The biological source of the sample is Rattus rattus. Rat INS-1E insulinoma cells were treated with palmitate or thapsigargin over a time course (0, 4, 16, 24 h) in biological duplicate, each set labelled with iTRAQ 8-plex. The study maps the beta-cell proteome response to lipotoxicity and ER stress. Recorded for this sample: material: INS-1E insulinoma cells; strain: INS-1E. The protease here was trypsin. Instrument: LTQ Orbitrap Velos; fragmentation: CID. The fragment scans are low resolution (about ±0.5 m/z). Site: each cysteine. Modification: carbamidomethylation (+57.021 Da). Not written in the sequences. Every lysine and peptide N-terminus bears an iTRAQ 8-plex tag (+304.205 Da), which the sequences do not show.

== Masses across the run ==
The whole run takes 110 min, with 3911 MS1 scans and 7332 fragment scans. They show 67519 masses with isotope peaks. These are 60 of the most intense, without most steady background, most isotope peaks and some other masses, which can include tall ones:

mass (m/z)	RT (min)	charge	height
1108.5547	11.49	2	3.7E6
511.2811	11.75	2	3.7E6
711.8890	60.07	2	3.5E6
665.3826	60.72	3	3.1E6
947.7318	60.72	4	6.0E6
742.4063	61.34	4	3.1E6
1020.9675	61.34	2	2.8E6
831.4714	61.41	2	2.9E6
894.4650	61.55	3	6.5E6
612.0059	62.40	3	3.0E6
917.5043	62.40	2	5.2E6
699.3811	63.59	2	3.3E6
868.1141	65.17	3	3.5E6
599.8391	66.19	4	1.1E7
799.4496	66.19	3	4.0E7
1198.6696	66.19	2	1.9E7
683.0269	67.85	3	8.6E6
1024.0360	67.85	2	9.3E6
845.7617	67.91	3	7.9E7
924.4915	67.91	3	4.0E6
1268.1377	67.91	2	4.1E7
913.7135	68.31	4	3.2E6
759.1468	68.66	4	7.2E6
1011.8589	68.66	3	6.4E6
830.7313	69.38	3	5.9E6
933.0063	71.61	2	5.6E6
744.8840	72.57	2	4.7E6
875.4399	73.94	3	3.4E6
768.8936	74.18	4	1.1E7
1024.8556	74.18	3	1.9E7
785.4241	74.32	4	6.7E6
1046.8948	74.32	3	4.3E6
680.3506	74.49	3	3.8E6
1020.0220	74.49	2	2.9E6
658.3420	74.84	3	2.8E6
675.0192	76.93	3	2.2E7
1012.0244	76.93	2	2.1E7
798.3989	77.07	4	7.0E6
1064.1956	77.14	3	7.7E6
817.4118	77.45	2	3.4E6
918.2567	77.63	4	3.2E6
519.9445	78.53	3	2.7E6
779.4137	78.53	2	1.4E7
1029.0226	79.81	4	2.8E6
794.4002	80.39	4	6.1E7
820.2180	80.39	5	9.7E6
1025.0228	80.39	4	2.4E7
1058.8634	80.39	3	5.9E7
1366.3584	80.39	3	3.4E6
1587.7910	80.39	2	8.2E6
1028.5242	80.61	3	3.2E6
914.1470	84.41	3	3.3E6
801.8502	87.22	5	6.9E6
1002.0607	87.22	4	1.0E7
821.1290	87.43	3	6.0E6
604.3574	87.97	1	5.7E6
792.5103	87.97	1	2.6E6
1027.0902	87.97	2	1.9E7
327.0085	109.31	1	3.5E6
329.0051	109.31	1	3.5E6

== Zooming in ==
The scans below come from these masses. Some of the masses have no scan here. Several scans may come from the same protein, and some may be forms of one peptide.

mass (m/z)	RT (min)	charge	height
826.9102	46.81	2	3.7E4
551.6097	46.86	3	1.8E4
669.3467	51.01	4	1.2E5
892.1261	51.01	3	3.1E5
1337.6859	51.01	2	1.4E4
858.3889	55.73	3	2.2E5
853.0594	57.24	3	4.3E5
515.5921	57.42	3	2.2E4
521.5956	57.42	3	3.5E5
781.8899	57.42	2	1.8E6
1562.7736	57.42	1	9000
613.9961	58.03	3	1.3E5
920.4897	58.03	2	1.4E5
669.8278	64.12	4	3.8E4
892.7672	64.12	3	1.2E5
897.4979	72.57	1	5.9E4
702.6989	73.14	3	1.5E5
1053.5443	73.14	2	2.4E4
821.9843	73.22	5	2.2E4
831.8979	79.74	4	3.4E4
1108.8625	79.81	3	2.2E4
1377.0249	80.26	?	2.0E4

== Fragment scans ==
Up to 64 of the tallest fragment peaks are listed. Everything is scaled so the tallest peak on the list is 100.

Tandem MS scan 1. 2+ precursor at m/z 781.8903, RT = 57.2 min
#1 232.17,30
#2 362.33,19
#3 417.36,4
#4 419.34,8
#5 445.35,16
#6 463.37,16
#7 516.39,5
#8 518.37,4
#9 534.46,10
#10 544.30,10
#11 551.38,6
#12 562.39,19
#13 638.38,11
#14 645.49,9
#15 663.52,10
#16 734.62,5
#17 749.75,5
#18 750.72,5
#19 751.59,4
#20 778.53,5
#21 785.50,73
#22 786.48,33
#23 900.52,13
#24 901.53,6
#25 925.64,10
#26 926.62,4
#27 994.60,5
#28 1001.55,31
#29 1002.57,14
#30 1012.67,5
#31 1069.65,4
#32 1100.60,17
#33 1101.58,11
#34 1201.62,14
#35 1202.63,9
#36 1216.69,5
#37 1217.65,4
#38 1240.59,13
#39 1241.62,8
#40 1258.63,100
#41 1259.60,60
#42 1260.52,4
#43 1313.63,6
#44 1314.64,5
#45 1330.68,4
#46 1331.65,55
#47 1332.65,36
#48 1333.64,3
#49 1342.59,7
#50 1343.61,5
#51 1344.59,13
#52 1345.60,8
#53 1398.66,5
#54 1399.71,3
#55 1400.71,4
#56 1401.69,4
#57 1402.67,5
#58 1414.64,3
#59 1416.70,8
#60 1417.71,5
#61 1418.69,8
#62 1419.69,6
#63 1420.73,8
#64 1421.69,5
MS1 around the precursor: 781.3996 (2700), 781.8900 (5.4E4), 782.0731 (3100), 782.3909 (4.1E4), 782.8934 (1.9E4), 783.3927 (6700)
Fragment matches:
232.17 → y2
362.33 → b1
445.35 → b2-18
463.37 → b2
534.46 → a3
544.30 → b3-18
551.38 → y5
562.39 → b3
638.38 → y6
645.49 → b4-18
663.52 → b4
778.53 → b5
785.50 → y7
786.48 → y7 isotope
900.52 → y8
901.53 → y8 isotope
925.64 → b6
926.62 → b6 isotope
994.60 → b7-18
1001.55 → y9
1002.57 → y9 isotope
1012.67 → b7
1069.65 → b8
1100.60 → y10
1101.58 → y10 isotope
1201.62 → y11
1202.63 → y11 isotope
1216.69 → b9
1217.65 → b9 isotope
1313.63 → b10-18
1314.64 → b10-18 isotope
1331.65 → b10
1332.65 → b10 isotope
Plausible peptides:
1) GTVTDFSGFDGR (confidence 99%)
Protein: Annexin A5 (Anxa5, P14668, Rattus norvegicus)

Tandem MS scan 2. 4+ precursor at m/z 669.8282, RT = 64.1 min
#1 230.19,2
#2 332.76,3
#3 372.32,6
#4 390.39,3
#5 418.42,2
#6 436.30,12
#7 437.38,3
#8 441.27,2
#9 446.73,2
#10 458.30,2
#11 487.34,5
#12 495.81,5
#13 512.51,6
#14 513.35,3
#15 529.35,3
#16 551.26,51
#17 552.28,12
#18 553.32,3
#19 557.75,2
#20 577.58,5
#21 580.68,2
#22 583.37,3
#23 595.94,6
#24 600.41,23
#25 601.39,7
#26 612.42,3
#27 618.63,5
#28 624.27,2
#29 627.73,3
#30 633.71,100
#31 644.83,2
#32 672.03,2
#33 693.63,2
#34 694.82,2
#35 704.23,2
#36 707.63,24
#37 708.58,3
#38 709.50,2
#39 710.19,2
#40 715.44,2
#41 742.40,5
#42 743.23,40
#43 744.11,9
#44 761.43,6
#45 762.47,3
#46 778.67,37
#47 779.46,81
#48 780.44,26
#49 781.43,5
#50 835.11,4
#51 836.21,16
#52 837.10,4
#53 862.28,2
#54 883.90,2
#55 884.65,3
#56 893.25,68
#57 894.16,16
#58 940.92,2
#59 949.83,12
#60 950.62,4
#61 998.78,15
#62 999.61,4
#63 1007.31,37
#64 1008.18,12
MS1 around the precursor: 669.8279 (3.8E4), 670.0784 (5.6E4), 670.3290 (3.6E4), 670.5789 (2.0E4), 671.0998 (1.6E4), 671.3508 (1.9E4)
Fragment matches:
436.30 → y3
437.38 → y3 isotope
551.26 → y4
552.28 → y4 isotope
707.63 → b9^2+
743.23 → b10^2+
761.43 → y6-18
778.67 → b11^2+
779.46 → y6
780.44 → y6 isotope
836.21 → b12^2+
893.25 → b13^2+
949.83 → b14^2+
1007.31 → b15^2+
Plausible peptides:
1) ISEAYREM(ox)LAADNLDIDNM(ox)R (confidence 99%)
Protein: Pseudouridylate synthase 7 homolog (Pus7, A0A8I5ZQ13, Rattus norvegicus)

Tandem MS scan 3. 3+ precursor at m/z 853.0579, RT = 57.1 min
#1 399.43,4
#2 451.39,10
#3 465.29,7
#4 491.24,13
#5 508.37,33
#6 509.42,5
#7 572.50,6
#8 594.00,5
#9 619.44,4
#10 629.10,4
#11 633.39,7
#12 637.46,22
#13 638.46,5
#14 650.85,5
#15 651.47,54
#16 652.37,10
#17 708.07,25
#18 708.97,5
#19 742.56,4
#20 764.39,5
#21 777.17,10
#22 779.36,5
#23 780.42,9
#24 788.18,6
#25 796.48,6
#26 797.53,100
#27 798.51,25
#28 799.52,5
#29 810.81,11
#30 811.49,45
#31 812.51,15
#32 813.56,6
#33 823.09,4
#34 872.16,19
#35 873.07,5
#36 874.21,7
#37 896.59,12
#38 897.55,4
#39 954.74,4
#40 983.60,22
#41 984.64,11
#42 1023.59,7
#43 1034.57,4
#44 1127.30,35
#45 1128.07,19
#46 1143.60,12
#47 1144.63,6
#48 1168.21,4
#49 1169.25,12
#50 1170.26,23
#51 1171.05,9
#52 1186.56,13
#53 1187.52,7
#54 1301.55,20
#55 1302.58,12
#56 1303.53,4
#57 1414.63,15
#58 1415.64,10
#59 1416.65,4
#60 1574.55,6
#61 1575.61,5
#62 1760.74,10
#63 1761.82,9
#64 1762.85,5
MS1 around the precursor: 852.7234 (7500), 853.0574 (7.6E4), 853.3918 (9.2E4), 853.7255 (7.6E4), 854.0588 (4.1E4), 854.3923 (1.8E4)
Fragment matches:
399.43 → y4^2+
451.39 → y1
465.29 → b1
508.37 → y2
509.42 → y2 isotope
572.50 → y7^2+
619.44 → y3-18
629.10 → y8^2+
633.39 → b3-18
637.46 → y3
638.46 → y3 isotope
651.47 → b8^2+ or b3
708.07 → b9^2+
780.42 → y4-17
788.18 → b10^2+
797.53 → y4
798.51 → y4 isotope
811.49 → b4
812.51 → b4 isotope
872.16 → b12-18^2+
874.21 → y12^2+
896.59 → y5
897.55 → y5 isotope
983.60 → y6
984.64 → y6 isotope
1023.59 → b6
1143.60 → y7
1144.63 → y7 isotope
1186.56 → b7
1187.52 → b7 isotope
1301.55 → b8
1302.58 → b8 isotope
1414.63 → b9
1415.64 → b9 isotope
1760.74 → b12
1761.82 → b12 isotope
Plausible peptides:
1) CSVCPDYDLCSVCEGK (confidence 99%)
Protein: Sequestosome-1 (Sqstm1, O08623, Rattus norvegicus)

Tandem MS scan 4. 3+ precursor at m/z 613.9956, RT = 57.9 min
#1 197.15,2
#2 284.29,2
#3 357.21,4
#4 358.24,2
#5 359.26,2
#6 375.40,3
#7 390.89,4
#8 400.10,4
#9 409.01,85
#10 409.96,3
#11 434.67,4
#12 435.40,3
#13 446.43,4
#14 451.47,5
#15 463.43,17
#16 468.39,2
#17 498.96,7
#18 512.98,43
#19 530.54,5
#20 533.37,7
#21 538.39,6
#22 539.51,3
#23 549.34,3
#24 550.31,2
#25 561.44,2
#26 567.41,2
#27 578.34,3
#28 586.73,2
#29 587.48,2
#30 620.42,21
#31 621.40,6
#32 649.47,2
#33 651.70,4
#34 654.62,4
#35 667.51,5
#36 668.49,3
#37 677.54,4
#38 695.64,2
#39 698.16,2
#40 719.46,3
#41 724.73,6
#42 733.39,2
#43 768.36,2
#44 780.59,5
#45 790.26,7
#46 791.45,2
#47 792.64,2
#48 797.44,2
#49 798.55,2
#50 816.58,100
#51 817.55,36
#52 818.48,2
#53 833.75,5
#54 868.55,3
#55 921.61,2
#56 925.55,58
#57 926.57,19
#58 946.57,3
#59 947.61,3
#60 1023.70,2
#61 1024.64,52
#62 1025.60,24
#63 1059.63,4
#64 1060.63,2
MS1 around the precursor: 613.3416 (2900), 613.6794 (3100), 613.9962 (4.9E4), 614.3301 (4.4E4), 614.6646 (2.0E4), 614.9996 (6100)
Fragment matches:
375.40 → y3
409.01 → y8^2+
446.43 → y4
463.43 → b6^2+
468.39 → b1
512.98 → b7^2+
533.37 → y5
561.44 → b8^2+
567.41 → b2
620.42 → y6
621.40 → y6 isotope
719.46 → y7
797.44 → b4
798.55 → y8-18
816.58 → y8
817.55 → y8 isotope
868.55 → b5
925.55 → b6
926.57 → b6 isotope
1024.64 → b7
1025.60 → b7 isotope
Plausible peptides:
1) YVDDAGVPVSSAISR (confidence 99%)
Protein: Exostosin glycosyltransferase 2 (Ext2, A0A0G2KAH7, Rattus norvegicus)

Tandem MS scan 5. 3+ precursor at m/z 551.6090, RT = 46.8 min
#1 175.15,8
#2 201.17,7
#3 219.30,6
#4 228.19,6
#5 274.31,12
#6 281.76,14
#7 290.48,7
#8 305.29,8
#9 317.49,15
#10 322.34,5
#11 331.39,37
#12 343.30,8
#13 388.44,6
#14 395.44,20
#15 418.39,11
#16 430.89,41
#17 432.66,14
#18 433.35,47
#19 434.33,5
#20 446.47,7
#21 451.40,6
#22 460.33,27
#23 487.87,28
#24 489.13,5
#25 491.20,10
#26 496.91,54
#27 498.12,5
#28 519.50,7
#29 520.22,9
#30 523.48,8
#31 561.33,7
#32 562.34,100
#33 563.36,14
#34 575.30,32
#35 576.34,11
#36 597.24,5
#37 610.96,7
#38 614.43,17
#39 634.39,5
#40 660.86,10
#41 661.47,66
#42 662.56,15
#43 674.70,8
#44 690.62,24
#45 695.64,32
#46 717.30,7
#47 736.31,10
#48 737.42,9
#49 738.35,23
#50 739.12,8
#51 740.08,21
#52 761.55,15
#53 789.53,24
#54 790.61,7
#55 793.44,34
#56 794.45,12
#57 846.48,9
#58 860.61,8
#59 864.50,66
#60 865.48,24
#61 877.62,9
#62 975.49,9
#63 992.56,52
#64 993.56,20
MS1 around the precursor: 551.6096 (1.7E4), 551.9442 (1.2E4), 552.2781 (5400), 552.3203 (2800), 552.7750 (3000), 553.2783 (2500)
Fragment matches:
175.15 → y1
274.31 → y2
281.76 → b2^2+
331.39 → b3^2+
388.44 → y6-18^2+
395.44 → b4^2+
430.89 → b5^2+
432.66 → y7^2+
433.35 → b1
434.33 → b1 isotope
460.33 → y4
487.87 → y8-18^2+
496.91 → y8^2+
562.34 → b2
563.36 → b2 isotope
575.30 → y5
576.34 → y5 isotope
610.96 → y10^2+
661.47 → b3
662.56 → b3 isotope
690.62 → b9^2+
740.08 → b10^2+
761.55 → a4
789.53 → b4
790.61 → b4 isotope
793.44 → y6
794.45 → y6 isotope
846.48 → y7-18
860.61 → b5
864.50 → y7
865.48 → y7 isotope
975.49 → y8-17
992.56 → y8
993.56 → y8 isotope
Plausible peptides:
1) QEVQAW(diox)DGEVR (confidence 90%)
Protein: Ubiquitin carboxyl-terminal hydrolase (Usp5, A6ILL7, Rattus norvegicus)

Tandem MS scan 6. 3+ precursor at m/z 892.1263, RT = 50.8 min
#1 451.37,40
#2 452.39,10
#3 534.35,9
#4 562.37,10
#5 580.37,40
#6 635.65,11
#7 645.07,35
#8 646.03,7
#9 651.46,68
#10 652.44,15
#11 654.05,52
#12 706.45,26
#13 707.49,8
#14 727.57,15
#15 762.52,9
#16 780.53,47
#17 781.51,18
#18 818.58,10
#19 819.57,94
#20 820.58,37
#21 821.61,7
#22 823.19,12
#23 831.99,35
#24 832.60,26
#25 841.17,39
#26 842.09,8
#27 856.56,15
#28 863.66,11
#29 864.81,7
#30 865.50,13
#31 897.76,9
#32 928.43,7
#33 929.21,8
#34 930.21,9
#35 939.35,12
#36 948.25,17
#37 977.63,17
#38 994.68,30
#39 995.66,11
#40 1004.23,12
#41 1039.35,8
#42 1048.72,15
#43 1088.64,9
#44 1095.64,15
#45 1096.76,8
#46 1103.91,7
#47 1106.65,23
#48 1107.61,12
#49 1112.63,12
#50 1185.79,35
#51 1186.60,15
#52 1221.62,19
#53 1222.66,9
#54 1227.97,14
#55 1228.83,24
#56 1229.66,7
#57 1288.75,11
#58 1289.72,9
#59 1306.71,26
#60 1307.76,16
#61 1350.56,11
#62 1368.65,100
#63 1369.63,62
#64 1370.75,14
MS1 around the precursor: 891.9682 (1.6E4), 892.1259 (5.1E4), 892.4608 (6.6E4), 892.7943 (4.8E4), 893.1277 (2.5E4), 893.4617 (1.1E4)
Fragment matches:
451.37 → y1
452.39 → y1 isotope
534.35 → b2
562.37 → y2-18
580.37 → y2
645.07 → y9-18^2+
651.46 → y3
652.44 → y3 isotope
654.05 → y9^2+
706.45 → b4
707.49 → b4 isotope
727.57 → y10^2+
762.52 → y4-18
780.53 → y4
781.51 → y4 isotope
819.57 → b5
820.58 → b5 isotope
831.99 → b13-18^2+
841.17 → b13^2+
897.76 → b14^2+
928.43 → y14^2+
948.25 → b15^2+
977.63 → b7
994.68 → y6
995.66 → y6 isotope
1088.64 → b8-18
1095.64 → y7
1096.76 → y7 isotope
1106.65 → b8
1107.61 → b8 isotope
1112.63 → b18^2+
1221.62 → b9
1222.66 → b9 isotope
1288.75 → y9-18
1289.72 → y9-18 isotope
1306.71 → y9
1307.76 → y9 isotope
1368.65 → b10
1369.63 → b10 isotope
Plausible peptides:
1) TQTAIASEDM(ox)PNTLTEAEK (confidence 99%)
Protein: Spectrin beta chain (Sptbn1, A6JQC5, Rattus norvegicus)

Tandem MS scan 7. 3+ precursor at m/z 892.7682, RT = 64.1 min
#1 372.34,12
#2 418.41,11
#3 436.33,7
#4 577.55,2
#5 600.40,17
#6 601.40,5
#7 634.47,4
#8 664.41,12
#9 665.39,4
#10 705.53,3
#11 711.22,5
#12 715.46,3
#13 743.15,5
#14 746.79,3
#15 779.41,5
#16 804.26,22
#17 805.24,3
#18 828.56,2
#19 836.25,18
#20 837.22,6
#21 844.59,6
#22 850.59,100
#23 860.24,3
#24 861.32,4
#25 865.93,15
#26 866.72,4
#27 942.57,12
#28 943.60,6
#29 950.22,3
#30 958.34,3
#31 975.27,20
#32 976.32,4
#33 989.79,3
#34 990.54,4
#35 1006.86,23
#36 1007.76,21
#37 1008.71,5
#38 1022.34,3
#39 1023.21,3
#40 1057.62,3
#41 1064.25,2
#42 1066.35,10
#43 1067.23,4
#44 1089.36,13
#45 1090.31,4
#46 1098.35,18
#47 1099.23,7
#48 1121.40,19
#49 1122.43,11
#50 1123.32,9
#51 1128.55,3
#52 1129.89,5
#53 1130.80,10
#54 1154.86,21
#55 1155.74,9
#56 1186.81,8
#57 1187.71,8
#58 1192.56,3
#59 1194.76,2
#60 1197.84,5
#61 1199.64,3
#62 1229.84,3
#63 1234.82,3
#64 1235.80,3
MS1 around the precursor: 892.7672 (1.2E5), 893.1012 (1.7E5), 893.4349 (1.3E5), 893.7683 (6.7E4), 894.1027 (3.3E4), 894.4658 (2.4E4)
Same neutral mass as scan 2, at another charge and at about the same time. Recurring here: scan 2's b10^2+, b12^2+, y3 and y6.
Fragment matches:
418.41 → b1
436.33 → y3
634.47 → b3
664.41 → y5
665.39 → y5 isotope
705.53 → b4
743.15 → b10^2+
779.41 → y6
836.25 → b12^2+
850.59 → b5-18
1192.56 → y10
Plausible peptides:
1) ISEAYREM(ox)LAADNLDIDNM(ox)R (confidence 99%)
Protein: Pseudouridylate synthase 7 homolog (Pus7, A0A8I5ZQ13, Rattus norvegicus)

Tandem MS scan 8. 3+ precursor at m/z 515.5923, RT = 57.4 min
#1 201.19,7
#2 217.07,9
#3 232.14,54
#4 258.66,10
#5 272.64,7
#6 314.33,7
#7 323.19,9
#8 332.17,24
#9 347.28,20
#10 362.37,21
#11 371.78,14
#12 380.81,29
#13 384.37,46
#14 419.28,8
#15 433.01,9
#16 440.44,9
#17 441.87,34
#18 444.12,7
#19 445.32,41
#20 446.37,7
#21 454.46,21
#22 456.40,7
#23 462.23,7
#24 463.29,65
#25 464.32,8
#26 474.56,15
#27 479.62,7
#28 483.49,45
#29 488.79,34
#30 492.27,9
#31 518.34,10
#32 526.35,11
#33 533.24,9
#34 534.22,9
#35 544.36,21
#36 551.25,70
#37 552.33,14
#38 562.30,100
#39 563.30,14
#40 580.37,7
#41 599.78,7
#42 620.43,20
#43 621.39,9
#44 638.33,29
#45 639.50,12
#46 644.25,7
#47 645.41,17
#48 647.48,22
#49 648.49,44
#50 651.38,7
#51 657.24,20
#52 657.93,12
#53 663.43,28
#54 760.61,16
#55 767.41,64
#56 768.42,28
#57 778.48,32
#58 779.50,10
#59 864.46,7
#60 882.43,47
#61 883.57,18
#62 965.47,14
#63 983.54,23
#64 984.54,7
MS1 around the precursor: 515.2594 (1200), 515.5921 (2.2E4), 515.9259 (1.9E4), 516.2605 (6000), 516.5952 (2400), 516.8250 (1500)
Against scan 1, the neutral mass is about 18.01 Da lighter. The peaks in common include that scan's b1, b2, b3, b4, y2, y5 and y6. Moved by the same mass: scan 1's y8 to 882.43, y9 to 983.54.
Fragment matches:
232.14 → y2
347.28 → y3
362.37 → b1
441.87 → y8^2+
445.32 → b2-18 or b6-18^2+
454.46 → b6^2+
463.29 → b2
464.32 → b2 isotope
488.79 → b7-18^2+
492.27 → y9^2+
526.35 → b8^2+
534.22 → y5-17
544.36 → b3-18
551.25 → y5
552.33 → y5 isotope
562.30 → b3
563.30 → b3 isotope
599.78 → b9^2+
638.33 → y6
639.50 → y6 isotope
645.41 → b4-18
648.49 → b10-18^2+
663.43 → b4
864.46 → y8-18
882.43 → y8
883.57 → y8 isotope
965.47 → y9-18
983.54 → y9
984.54 → y9 isotope
Plausible peptides:
1) GTVTD(-h2o)FSGFDGR (confidence 70%)
2) GTVTDFS(-h2o)GFDGR (confidence 5%)
Protein: Annexin A5 (Anxa5, P14668, Rattus norvegicus), if the peptide is right

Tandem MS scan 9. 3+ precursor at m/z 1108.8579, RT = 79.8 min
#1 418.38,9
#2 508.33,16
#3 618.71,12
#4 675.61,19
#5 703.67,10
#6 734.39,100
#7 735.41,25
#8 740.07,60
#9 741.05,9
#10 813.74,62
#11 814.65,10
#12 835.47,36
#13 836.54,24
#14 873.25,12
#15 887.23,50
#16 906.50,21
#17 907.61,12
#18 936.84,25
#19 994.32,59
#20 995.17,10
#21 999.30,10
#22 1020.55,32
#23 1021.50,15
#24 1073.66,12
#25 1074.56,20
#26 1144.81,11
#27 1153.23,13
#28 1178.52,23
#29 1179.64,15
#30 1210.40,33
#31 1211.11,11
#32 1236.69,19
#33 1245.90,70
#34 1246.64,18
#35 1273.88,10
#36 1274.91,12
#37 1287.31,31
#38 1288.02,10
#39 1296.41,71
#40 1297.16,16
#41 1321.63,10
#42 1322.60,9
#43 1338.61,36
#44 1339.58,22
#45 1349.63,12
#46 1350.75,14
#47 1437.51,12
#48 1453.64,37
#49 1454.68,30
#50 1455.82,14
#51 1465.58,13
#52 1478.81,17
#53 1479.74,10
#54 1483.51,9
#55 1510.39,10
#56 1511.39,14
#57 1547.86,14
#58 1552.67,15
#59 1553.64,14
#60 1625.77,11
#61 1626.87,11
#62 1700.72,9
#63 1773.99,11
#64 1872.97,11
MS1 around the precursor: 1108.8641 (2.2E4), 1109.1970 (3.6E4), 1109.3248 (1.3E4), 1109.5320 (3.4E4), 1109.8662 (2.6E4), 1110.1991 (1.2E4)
Fragment matches:
418.38 → b1 or y7^2+
508.33 → y4
675.61 → b9^2+ or a3
734.39 → y6
735.41 → y6 isotope
740.07 → b10^2+
813.74 → b11^2+
835.47 → y7
836.54 → y7 isotope
887.23 → b12^2+
906.50 → y8
907.61 → y8 isotope
936.84 → b13^2+
994.32 → b14^2+
1020.55 → y9
1021.50 → y9 isotope
1073.66 → b7
1153.23 → b17^2+
1178.52 → y11
1179.64 → y11 isotope
1210.40 → b18^2+
1236.69 → b8
1245.90 → b19^2+
1287.31 → b20-18^2+
1296.41 → b20^2+
1321.63 → y12-17
1322.60 → y12-17 isotope
1338.61 → y12
1339.58 → y12 isotope
1349.63 → b9
1453.64 → y13
1454.68 → y13 isotope
1478.81 → b10
1479.74 → b10 isotope
1552.67 → y14
1553.64 → y14 isotope
1625.77 → b11
1626.87 → b11 isotope
Plausible peptides:
1) LERPSEGYLEFFVDCSANATPEFEGR (confidence 99%)
Protein: Ribosomal RNA-processing protein 42 (Exosc7, A0ABK0M8G9, Rattus norvegicus)

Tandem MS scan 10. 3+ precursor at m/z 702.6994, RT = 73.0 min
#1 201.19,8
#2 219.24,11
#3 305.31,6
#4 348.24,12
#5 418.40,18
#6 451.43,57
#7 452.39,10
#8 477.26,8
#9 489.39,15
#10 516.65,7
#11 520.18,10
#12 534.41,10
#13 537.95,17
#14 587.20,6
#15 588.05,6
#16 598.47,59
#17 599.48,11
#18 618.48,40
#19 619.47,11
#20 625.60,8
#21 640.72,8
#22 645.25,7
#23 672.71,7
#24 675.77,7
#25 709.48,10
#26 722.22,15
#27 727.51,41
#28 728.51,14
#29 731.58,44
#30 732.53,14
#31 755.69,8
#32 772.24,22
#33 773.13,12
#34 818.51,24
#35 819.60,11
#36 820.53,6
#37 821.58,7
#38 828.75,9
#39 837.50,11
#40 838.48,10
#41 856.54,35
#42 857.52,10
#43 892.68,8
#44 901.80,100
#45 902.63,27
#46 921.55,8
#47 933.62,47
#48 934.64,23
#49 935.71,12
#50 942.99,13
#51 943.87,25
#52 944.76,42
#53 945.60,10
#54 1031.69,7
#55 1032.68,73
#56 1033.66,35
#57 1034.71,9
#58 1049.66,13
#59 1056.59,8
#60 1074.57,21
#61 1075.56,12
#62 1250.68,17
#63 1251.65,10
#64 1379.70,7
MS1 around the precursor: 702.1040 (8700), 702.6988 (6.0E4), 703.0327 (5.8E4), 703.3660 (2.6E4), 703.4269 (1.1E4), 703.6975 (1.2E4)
Fragment matches:
418.40 → b1
451.43 → y1
452.39 → y1 isotope
489.39 → b2
537.95 → y5^2+
587.20 → y6^2+
598.47 → y2
599.48 → y2 isotope
618.48 → b3
619.47 → b3 isotope
645.25 → y7^2+
709.48 → y3-18
727.51 → y3
728.51 → y3 isotope
731.58 → b4
732.53 → b4 isotope
818.51 → b5
819.60 → b5 isotope
828.75 → b11^2+
856.54 → y4
857.52 → y4 isotope
933.62 → b6
934.64 → b6 isotope
1032.68 → b7
1033.66 → b7 isotope
1056.59 → y5-18
1074.57 → y5
1075.56 → y5 isotope
1250.68 → b8
1251.65 → b8 isotope
1379.70 → b9
Plausible peptides:
1) LAEISDVW(diox)EEM(ox)K (confidence 90%)
Protein: Spectrin beta chain (Sptbn1, A6JQC5, Rattus norvegicus)

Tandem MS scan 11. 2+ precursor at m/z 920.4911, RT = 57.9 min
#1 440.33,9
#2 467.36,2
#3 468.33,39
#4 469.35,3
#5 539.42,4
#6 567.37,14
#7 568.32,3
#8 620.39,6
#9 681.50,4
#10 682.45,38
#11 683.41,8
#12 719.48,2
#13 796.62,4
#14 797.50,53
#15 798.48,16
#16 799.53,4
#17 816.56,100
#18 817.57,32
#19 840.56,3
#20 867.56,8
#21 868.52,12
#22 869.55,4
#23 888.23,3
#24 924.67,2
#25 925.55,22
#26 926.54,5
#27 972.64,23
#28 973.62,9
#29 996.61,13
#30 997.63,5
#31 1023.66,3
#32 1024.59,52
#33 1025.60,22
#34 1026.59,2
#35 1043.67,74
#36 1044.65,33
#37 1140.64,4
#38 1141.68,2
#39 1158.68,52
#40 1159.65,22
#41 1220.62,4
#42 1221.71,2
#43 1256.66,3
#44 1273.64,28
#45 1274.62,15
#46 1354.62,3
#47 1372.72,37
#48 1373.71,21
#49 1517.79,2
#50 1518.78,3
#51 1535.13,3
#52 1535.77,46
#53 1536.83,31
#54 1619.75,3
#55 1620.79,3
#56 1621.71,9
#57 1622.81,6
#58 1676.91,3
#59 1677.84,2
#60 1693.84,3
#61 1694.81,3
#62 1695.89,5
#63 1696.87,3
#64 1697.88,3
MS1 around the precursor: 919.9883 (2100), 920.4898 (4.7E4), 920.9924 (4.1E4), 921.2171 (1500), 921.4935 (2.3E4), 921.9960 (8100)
Same neutral mass as scan 4, at another charge and at about the same time. The peaks in common include that scan's b2, b4, b5, b6, b7, y6, y7 and y8.
Fragment matches:
440.33 → a1
468.33 → b1
469.35 → b1 isotope
539.42 → a2
567.37 → b2
568.32 → b2 isotope
620.39 → y6
682.45 → b3
683.41 → b3 isotope
719.48 → y7
797.50 → b4
816.56 → y8
817.57 → y8 isotope
840.56 → a5
868.52 → b5
869.55 → b5 isotope
925.55 → b6
926.54 → b6 isotope
972.64 → y10
973.62 → y10 isotope
996.61 → a7
1024.59 → b7
1043.67 → y11
1044.65 → y11 isotope
1140.64 → y12-18
1158.68 → y12
1159.65 → y12 isotope
1220.62 → b9
1221.71 → b9 isotope
1256.66 → y13-17
1273.64 → y13
1274.62 → y13 isotope
1372.72 → y14
1373.71 → y14 isotope
Plausible peptides:
1) YVDDAGVPVSSAISR (confidence 99%)
Protein: Exostosin glycosyltransferase 2 (Ext2, A0A0G2KAH7, Rattus norvegicus)

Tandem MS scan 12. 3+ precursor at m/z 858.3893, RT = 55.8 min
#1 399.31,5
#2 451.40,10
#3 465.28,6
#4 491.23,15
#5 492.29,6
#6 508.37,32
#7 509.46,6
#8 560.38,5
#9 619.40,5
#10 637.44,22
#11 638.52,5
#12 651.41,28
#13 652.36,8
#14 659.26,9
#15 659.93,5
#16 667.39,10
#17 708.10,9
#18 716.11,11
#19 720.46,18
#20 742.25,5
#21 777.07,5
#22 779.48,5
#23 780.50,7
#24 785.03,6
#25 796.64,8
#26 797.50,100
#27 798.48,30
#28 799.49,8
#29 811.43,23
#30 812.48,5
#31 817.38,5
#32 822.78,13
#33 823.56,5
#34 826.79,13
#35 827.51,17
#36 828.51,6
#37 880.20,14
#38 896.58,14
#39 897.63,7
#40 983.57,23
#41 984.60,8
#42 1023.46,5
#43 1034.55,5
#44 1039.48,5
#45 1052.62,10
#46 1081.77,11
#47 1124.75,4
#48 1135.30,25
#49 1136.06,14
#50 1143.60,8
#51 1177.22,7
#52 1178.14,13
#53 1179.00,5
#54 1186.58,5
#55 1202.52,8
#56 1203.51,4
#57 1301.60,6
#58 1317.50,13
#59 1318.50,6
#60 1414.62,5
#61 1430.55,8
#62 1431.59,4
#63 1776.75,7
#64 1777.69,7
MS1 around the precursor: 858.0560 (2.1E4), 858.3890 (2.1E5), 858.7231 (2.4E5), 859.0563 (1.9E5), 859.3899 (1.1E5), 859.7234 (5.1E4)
Against scan 3, this peptide measures about 15.99 Da heavier. Shared peaks include that scan's y1, y2, y3, y4, y4^2+, y5, y6 and y7. Shifted by that mass, divided by the ion's charge: that scan's b6 to 1039.48, b7 to 1202.52, b8 to 1317.50, b9 to 1430.55, b9^2+ to 716.11.
Fragment matches:
399.31 → y4^2+
451.40 → y1
465.28 → b1
508.37 → y2
509.46 → y2 isotope
619.40 → y3-18
637.44 → y3
638.52 → y3 isotope
651.41 → b3
652.36 → b3 isotope
659.26 → b8^2+
716.11 → b9^2+
779.48 → y4-18
780.50 → y4-17
797.50 → y4
798.48 → y4 isotope
811.43 → b4
812.48 → b4 isotope
880.20 → b12-18^2+
896.58 → y5
897.63 → y5 isotope
983.57 → y6
984.60 → y6 isotope
1039.48 → b6
1143.60 → y7
1202.52 → b7
1203.51 → b7 isotope
1317.50 → b8
1318.50 → b8 isotope
1430.55 → b9
1431.59 → b9 isotope
1776.75 → b12
1777.69 → b12 isotope
Plausible peptides:
1) CSVCP(ox)DYDLCSVCEGK (confidence 70%)
Protein: Sequestosome-1 (Sqstm1, O08623, Rattus norvegicus), if the peptide is right

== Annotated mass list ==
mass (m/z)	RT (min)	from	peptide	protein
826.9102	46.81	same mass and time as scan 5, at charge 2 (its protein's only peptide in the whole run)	QEVQAW(diox)DGEVR	Usp5 (rests on one peptide)
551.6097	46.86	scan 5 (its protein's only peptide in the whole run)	QEVQAW(diox)DGEVR	Usp5 (rests on one peptide)
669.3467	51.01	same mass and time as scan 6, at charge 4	TQTAIASEDM(ox)PNTLTEAEK	Sptbn1
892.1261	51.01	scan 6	TQTAIASEDM(ox)PNTLTEAEK	Sptbn1
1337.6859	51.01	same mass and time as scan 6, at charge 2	TQTAIASEDM(ox)PNTLTEAEK	Sptbn1
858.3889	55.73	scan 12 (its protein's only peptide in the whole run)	CSVCP(ox)DYDLCSVCEGK (uncertain)	Sqstm1, if the peptide is right (rests on one peptide)
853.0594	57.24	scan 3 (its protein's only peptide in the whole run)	CSVCPDYDLCSVCEGK	Sqstm1 (rests on one peptide)
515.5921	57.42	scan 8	GTVTD(-h2o)FSGFDGR (uncertain)	Anxa5, if the peptide is right
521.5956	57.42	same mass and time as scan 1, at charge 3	GTVTDFSGFDGR	Anxa5
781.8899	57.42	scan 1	GTVTDFSGFDGR	Anxa5
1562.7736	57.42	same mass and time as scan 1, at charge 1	GTVTDFSGFDGR	Anxa5
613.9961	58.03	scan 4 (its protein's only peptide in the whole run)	YVDDAGVPVSSAISR	Ext2 (rests on one peptide)
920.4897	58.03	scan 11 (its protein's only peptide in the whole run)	YVDDAGVPVSSAISR	Ext2 (rests on one peptide)
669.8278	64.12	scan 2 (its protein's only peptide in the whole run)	ISEAYREM(ox)LAADNLDIDNM(ox)R	Pus7 (rests on one peptide)
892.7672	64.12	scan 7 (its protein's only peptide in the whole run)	ISEAYREM(ox)LAADNLDIDNM(ox)R	Pus7 (rests on one peptide)
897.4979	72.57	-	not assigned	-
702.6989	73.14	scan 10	LAEISDVW(diox)EEM(ox)K	Sptbn1
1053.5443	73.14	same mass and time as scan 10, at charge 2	LAEISDVW(diox)EEM(ox)K	Sptbn1
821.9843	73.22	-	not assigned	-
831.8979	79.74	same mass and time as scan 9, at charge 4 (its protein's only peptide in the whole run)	LERPSEGYLEFFVDCSANATPEFEGR	Exosc7 (rests on one peptide)
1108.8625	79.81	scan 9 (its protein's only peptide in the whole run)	LERPSEGYLEFFVDCSANATPEFEGR	Exosc7 (rests on one peptide)
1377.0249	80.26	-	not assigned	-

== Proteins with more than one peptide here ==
- Scans 6 and 10: 2 peptides of Spectrin beta chain (Sptbn1, A6JQC5, Rattus norvegicus). These scans cover residues 1037-1048 and 1081-1099 of its 2363 residues.